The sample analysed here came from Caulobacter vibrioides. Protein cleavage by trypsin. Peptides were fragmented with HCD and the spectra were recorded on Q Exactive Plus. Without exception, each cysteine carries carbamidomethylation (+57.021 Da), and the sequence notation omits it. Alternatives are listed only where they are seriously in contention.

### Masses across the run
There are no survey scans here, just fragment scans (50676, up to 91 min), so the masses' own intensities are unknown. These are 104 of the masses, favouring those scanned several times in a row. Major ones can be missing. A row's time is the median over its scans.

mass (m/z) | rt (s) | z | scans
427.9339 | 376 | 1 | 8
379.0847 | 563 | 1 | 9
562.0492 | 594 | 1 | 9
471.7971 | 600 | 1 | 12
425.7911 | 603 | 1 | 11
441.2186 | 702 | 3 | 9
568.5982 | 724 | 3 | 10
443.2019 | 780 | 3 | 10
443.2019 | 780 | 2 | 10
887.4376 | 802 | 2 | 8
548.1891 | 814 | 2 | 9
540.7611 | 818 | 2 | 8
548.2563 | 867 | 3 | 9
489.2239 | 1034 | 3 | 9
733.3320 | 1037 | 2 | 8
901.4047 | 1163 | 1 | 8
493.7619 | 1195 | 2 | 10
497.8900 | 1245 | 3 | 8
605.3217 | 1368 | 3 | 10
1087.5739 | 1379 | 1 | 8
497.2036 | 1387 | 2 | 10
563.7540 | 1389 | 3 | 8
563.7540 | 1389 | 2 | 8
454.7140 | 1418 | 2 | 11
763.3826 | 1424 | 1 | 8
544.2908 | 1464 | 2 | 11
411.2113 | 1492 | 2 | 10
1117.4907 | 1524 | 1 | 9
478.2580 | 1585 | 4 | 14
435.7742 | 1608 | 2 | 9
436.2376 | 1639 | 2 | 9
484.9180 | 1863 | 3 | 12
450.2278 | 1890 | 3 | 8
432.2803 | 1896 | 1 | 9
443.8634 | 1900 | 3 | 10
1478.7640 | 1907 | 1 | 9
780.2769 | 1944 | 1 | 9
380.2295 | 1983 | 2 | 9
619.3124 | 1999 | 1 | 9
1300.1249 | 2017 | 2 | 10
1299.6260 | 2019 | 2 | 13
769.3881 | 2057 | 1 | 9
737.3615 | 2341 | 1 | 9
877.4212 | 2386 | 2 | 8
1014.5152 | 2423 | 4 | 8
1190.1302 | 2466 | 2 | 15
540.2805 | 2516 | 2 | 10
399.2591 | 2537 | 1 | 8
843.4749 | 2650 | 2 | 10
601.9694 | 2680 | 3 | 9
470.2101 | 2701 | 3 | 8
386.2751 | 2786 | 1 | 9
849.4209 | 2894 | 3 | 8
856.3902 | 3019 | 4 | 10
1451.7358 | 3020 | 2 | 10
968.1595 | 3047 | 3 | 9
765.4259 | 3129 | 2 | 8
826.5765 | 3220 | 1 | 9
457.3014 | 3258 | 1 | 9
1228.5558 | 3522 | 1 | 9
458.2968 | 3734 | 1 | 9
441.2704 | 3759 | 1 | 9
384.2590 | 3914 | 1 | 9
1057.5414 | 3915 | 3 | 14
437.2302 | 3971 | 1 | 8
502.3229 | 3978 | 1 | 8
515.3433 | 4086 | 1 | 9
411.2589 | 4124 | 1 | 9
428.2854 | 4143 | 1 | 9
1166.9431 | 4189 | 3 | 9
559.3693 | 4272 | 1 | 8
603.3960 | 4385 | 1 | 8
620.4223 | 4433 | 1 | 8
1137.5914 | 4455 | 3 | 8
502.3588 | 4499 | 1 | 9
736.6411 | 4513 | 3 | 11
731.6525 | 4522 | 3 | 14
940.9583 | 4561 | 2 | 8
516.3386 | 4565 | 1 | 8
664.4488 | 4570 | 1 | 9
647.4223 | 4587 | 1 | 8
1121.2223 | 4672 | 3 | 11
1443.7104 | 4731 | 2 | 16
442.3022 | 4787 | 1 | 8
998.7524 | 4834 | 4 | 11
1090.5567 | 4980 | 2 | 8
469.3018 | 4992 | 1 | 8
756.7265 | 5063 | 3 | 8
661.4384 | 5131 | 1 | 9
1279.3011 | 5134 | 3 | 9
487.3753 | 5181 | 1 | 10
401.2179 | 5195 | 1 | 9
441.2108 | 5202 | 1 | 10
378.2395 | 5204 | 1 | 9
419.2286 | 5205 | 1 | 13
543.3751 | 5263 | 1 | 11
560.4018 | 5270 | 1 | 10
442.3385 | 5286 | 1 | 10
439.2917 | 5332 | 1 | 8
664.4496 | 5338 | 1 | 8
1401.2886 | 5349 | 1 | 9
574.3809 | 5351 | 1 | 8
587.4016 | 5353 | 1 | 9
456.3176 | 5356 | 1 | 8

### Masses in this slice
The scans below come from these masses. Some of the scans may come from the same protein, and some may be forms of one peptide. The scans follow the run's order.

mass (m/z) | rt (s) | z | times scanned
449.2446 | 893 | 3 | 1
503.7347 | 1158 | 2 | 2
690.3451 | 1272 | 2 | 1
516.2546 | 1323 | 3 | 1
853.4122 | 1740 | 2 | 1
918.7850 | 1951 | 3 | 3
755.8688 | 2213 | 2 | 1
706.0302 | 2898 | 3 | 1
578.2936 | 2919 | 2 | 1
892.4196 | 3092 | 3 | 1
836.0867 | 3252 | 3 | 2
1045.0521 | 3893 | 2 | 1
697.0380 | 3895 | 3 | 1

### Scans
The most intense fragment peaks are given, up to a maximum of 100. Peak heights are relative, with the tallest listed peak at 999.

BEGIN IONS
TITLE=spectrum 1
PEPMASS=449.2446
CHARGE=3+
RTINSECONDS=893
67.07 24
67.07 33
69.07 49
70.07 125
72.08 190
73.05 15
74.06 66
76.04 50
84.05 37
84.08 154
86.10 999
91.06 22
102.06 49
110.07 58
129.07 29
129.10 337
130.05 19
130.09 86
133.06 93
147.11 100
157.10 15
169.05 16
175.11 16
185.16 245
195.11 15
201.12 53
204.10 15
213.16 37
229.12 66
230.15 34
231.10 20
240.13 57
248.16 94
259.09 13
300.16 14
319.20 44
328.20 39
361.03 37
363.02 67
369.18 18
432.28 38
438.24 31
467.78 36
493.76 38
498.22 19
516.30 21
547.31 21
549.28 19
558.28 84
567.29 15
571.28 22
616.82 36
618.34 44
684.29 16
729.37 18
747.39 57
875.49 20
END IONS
ID: IVEEKEADLATK - 99%
Fragment annotation:
72.08	immonium V
74.06	y1(2+)
84.05	immonium E-18
84.08	immonium K-17
86.10	immonium L/I
102.06	immonium E
129.10	y1-18
130.09	y1-17
147.11	y1
185.16	a2
201.12	int(VE-28)
213.16	b2
229.12	int(VE)
230.15	y2-18
231.10	int(EE-28)
248.16	y2
259.09	int(EE)
300.16	int(ADL)
319.20	y3
432.28	y4
438.24	y8(2+)
493.76	y9-18(2+)
547.31	y5
558.28	y10-18(2+)
567.29	y10(2+)
616.82	y11(2+)
618.34	y6
729.37	y7-18
747.39	y7
875.49	y8

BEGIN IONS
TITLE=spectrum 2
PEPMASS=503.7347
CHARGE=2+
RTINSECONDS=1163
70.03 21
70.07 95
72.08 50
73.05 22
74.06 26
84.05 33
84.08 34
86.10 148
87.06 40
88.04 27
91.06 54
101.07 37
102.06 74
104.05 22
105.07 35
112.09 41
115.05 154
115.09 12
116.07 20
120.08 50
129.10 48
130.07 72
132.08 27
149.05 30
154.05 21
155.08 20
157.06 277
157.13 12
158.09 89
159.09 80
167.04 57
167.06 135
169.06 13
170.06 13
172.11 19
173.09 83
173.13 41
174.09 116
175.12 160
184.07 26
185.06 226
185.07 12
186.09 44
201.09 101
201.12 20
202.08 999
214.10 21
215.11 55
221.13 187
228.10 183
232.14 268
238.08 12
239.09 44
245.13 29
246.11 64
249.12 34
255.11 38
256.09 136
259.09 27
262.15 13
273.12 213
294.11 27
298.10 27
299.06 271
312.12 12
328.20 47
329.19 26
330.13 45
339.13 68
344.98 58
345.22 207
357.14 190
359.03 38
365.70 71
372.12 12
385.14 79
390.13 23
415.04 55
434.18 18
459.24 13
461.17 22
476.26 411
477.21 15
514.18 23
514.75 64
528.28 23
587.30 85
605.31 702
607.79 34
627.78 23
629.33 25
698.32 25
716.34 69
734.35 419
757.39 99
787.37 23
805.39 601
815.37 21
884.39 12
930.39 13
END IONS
ID: SNAEEMLGR - 99%
Fragment annotation:
84.05	immonium E-18
86.10	immonium L/I
87.06	immonium N
102.06	immonium E
104.05	immonium M
112.09	immonium R-17
158.09	y1-17
173.09	int(AE-28)
174.09	a2
175.12	y1
184.07	b2-18
185.06	b2-17
186.09	int(NA)
201.09	int(AE)
202.08	b2
215.11	y2-17
232.14	y2
245.13	a3
255.11	b3-18
256.09	b3-17
259.09	int(EE)
273.12	b3
312.12	int(AEE-18)
328.20	y3-17
330.13	int(AEE)
345.22	y3
372.12	int(EEM-18)
385.14	b4-17
390.13	int(EEM)
459.24	y4-17
461.17	int(AEEM)
476.26	y4
514.18	b5-17
587.30	y5-18
605.31	y5
716.34	y6-18
734.35	y6
787.37	y7-18
805.39	y7

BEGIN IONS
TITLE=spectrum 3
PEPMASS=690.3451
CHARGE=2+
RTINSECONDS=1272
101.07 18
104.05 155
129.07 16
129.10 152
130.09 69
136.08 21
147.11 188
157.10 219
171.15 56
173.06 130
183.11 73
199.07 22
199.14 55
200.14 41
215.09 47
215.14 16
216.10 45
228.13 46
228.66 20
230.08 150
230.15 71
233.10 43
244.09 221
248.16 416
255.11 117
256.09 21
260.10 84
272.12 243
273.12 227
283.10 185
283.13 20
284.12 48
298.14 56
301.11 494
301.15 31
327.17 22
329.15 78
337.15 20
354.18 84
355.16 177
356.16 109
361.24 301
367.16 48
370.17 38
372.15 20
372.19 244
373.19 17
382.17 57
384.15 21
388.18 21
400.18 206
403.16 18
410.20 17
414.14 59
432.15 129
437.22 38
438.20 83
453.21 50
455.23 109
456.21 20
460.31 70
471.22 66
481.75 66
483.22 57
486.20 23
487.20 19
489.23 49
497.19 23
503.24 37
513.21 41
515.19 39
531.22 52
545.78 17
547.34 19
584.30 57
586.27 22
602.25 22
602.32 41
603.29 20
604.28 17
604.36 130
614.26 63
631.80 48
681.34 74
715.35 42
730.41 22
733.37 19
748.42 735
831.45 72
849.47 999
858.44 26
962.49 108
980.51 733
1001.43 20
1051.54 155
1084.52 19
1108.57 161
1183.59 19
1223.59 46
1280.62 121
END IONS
ID: VGDGAMTGSGSVITK - 99%
Fragment annotation:
101.07	int(GA-28)
104.05	immonium M
129.07	int(GA)
129.10	a2
130.09	y1-17
147.11	y1
157.10	b2
173.06	int(GD)
215.09	int(MT-18)
215.14	int(IT)
230.08	int(GDG)
230.15	y2-18
233.10	int(MT)
244.09	int(DGA)
248.16	y2
260.10	int(GAM)
272.12	b3
301.11	int(GDGA)
329.15	b4
361.24	y3
372.19	a5
382.17	b5-18
400.18	b5
460.31	y4
481.75	y10-18(2+)
513.21	b6-18
531.22	b6
545.78	y12-18(2+)
547.34	y5
603.29	y13-18(2+)
604.36	y6
614.26	b7-18
631.80	y14-18(2+)
681.34	parent-18(2+)
730.41	y8-18
748.42	y8
831.45	y9-18
849.47	y9
962.49	y10-18
980.51	y10
1001.43	b12-18
1051.54	y11
1108.57	y12
1223.59	y13
1280.62	y14

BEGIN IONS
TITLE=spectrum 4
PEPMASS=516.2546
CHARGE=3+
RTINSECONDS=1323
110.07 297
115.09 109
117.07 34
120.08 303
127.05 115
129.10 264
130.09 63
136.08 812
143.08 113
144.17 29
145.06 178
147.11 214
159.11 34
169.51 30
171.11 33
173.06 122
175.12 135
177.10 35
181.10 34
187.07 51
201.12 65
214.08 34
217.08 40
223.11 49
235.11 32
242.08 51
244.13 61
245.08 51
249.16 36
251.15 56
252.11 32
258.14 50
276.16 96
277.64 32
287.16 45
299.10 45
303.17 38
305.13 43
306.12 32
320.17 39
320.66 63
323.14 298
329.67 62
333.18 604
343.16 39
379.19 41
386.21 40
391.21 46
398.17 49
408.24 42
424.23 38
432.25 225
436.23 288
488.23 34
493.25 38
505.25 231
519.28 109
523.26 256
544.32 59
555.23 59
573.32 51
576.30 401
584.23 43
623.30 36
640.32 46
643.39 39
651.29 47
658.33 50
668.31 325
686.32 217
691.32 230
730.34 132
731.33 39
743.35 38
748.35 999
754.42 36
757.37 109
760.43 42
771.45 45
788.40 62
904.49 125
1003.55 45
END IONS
ID: ANHLSYLGDGSVGEK - 99%
Fragment annotation:
110.07	immonium H
117.07	int(GS-28)
127.05	int(GS-18)
129.10	y1-18
130.09	y1-17
136.08	immonium Y
145.06	int(GS)
147.11	y1
171.11	int(LG)
173.06	int(GD)
187.07	int(GE)
201.12	int(LS)
244.13	int(GSV)
251.15	int(HL)
252.11	int(NH)
258.14	y2-18
276.16	y2
305.13	b3-18
306.12	b3-17
323.14	b3
333.18	y3
343.16	int(LGDG)
391.21	b7-18(2+)
408.24	a4
432.25	y4
436.23	b4
505.25	b5-18
519.28	y5
523.26	b5
576.30	y6
658.33	a6
668.31	b6-18
686.32	b6
691.32	y7
730.34	y8-18
748.35	y8

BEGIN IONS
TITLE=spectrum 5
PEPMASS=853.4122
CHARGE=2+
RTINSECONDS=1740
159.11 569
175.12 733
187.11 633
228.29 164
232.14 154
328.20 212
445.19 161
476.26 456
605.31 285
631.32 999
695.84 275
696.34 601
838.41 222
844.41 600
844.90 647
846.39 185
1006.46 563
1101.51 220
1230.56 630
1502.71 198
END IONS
Relative to scan 2, the neutral mass is about 699.36 Da heavier. Shared peaks include that scan's y1, y2, y4 and y5.
ID: SVEEVRSNAEEMLGR - 99%
Fragment annotation:
159.11	a2
175.12	y1
187.11	b2
232.14	y2
328.20	y3-17
445.19	b4
476.26	y4
605.31	y5
631.32	y11(2+)
695.84	y12(2+)
844.41	parent-18(2+)
844.90	parent-17(2+)
1006.46	y9
1101.51	b10
1230.56	b11
1502.71	y13-17

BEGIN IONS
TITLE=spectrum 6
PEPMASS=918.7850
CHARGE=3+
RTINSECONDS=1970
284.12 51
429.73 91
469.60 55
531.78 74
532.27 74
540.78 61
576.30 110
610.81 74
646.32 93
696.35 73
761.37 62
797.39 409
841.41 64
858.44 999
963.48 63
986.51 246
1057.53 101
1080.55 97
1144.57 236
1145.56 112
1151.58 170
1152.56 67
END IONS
ID: no reliable match

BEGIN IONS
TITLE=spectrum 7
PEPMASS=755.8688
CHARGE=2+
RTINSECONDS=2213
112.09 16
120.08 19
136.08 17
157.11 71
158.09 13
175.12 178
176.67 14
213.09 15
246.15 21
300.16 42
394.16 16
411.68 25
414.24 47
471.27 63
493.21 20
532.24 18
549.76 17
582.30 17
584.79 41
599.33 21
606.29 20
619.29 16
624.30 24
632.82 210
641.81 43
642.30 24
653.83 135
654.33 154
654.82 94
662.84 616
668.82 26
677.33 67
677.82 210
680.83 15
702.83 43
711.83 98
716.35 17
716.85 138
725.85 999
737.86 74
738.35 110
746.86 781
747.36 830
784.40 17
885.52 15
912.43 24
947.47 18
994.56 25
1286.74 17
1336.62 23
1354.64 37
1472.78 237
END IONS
ID: unassigned

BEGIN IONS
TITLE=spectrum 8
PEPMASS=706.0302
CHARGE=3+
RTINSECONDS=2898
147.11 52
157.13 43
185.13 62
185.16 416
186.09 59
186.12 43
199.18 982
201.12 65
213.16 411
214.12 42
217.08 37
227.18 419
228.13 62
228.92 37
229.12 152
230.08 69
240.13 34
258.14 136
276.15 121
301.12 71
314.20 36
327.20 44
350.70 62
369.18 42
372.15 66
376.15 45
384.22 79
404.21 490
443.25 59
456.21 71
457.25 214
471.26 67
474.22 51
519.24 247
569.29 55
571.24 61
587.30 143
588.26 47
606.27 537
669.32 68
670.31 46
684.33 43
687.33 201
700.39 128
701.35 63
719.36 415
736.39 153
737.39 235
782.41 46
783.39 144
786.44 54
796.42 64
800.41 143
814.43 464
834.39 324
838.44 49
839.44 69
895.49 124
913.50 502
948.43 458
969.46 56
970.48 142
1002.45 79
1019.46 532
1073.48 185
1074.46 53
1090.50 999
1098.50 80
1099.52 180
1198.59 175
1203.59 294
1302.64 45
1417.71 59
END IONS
ID: IISESGLNVIAANDLSDGAEK - 99%
Fragment annotation:
147.11	y1
157.13	int(IA-28)
185.13	int(IA)
185.16	int(VI-28)
186.09	int(AN)
186.12	int(NV-28)
199.18	a2
201.12	int(IS)
213.16	int(VI)
214.12	int(NV)
217.08	int(SE)
227.18	b2
228.13	int(LN)
229.12	int(DL)
230.08	int(ND)
258.14	y2-18
276.15	y2
301.12	int(AND)
314.20	b3
327.20	int(LNV)
372.15	int(AAND)
384.22	int(GLNV)
404.21	y4
443.25	b4
519.24	y5
569.29	b6-18
587.30	b6
588.26	y6-18
606.27	y6
700.39	b7
701.35	y7-18
719.36	y7
786.44	a8
796.42	b8-18
814.43	b8
834.39	y8
895.49	b9-18
913.50	b9
948.43	y9
1002.45	y10-17
1019.46	y10
1073.48	y11-17
1090.50	y11
1203.59	y12

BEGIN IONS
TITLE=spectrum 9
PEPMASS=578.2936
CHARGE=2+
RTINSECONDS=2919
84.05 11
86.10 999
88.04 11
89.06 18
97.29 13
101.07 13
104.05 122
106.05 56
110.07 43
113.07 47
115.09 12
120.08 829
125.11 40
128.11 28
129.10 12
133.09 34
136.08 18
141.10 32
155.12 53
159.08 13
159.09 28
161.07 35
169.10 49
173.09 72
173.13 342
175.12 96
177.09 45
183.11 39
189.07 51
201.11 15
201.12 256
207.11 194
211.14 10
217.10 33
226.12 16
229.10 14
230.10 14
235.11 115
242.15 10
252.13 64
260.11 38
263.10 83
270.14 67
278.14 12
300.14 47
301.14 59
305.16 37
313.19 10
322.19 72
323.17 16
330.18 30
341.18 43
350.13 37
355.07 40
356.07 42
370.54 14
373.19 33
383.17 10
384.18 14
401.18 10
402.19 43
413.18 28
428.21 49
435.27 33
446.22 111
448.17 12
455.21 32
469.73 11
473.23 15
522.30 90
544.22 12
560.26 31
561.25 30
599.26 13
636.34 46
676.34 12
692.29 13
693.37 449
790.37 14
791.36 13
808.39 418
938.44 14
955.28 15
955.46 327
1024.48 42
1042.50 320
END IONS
ID: LSFDGNSLFR - 99%
Fragment annotation:
86.10	immonium L/I
88.04	immonium D
120.08	immonium F
173.13	a2
175.12	y1
183.11	b2-18
201.12	b2
207.11	int(SF-28)
217.10	int(SF-18)
235.11	int(SF)
263.10	int(FD)
305.16	y2-17
322.19	y2
330.18	b3-18
350.13	int(SFD)
435.27	y3
522.30	y4
636.34	y5
676.34	y6-17
693.37	y6
791.36	y7-17
808.39	y7
938.44	y8-17
955.46	y8
1024.48	y9-18
1042.50	y9

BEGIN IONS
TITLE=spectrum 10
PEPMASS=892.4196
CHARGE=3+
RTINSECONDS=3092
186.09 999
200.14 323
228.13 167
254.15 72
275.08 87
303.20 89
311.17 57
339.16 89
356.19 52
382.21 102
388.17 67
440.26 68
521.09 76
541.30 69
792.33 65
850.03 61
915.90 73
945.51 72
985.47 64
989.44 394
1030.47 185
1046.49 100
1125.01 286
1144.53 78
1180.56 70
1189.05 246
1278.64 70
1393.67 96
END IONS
ID: ANIGAGTIFCNYDGFEKFETHVGK - 99%
Fragment annotation:
186.09	b2
200.14	int(NI-28)
228.13	int(NI)
275.08	int(CN)
303.20	y3
339.16	b4-17
356.19	b4
440.26	y4
541.30	y5
915.90	y15(2+)
945.51	y8
989.44	y16(2+)
1125.01	y19(2+)
1189.05	y21(2+)
1278.64	y11
1393.67	y12

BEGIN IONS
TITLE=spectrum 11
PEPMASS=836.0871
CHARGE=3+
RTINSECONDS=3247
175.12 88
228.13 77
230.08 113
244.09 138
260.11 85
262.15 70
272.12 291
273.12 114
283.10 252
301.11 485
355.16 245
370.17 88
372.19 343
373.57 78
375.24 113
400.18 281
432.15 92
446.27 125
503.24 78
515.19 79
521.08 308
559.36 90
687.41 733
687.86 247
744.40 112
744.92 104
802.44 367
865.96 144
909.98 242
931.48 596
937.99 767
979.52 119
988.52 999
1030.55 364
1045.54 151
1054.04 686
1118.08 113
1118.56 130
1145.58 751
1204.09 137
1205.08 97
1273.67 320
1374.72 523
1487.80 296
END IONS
Relative to scan 3, the neutral mass is about 1126.56 Da heavier. Shared peaks include scan 3's b3 and b5. Moved by the same mass: that scan's y1 to 1273.67 (y12 here), y2 to 1374.72 (y13 here), y3 to 1487.80 (y14 here).
ID: VGDGAMTGSGSVITKDVEDGALALSR - 99%
Fragment annotation:
175.12	y1
230.08	int(GDG)
244.09	int(DGA)
260.11	int(GAM)
262.15	y2
272.12	b3
301.11	int(GDGA)
372.19	a5
375.24	y3
400.18	b5
446.27	y4
559.36	y5
687.41	y7
687.86	y13(2+)
744.40	y14(2+)
802.44	y8
865.96	y17(2+)
931.48	y9
937.99	y19(2+)
979.52	y20-18(2+)
988.52	y20(2+)
1030.55	y10
1054.04	y21(2+)
1118.08	y23(2+)
1145.58	y11
1204.09	y25(2+)
1273.67	y12
1374.72	y13
1487.80	y14

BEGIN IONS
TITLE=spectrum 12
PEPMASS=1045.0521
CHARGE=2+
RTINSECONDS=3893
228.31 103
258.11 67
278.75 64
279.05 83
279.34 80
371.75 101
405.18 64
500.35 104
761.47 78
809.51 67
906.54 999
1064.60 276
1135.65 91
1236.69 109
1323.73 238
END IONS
ID: TFEQFLSTASAPPPDLIVR - 90%
Fragment annotation:
258.11	int(EQ)
405.18	int(FEQ)
500.35	y4
906.54	y8
1064.60	y10
1135.65	y11
1236.69	y12
1323.73	y13

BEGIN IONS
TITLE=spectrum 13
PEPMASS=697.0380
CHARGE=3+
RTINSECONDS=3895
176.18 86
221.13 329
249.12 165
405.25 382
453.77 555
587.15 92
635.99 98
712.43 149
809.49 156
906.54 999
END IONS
ID: TFEQFLSTASAPPPDLIVR - 60%
Fragment annotation:
221.13	a2
249.12	b2
405.25	y7(2+)
453.77	y8(2+)
712.43	y6
809.49	y7
906.54	y8

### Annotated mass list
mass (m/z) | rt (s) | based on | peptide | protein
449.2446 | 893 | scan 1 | IVEEKEADLATK | glmU
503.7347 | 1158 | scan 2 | SNAEEMLGR | sucC
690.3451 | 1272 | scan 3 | VGDGAMTGSGSVITK | glmU
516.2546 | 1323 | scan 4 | ANHLSYLGDGSVGEK | glmU
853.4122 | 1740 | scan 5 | SVEEVRSNAEEMLGR | sucC
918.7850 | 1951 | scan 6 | unlabelled | -
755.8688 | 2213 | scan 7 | unlabelled | -
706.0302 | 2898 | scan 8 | IISESGLNVIAANDLSDGAEK | sucC
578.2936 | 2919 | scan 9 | LSFDGNSLFR | sucC
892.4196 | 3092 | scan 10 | ANIGAGTIFCNYDGFEKFETHVGK | glmU
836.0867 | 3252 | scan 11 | VGDGAMTGSGSVITKDVEDGALALSR | glmU
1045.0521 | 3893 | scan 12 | TFEQFLSTASAPPPDLIVR | uppS
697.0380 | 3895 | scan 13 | TFEQFLSTASAPPPDLIVR (uncertain) | uppS, if the peptide is right

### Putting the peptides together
- Scans 1, 3, 4, 10 and 11: 5 peptides of Bifunctional protein GlmU (glmU, B8GYT1). These scans cover residues 163-174, 354-392 and 408-433 of its 462 residues.
- Scans 2, 5, 8 and 9: 4 peptides of Succinate--CoA ligase [ADP-forming] subunit beta (sucC, B8GYZ1). These scans cover residues 75-89, 226-235 and 370-390 of its 399 residues.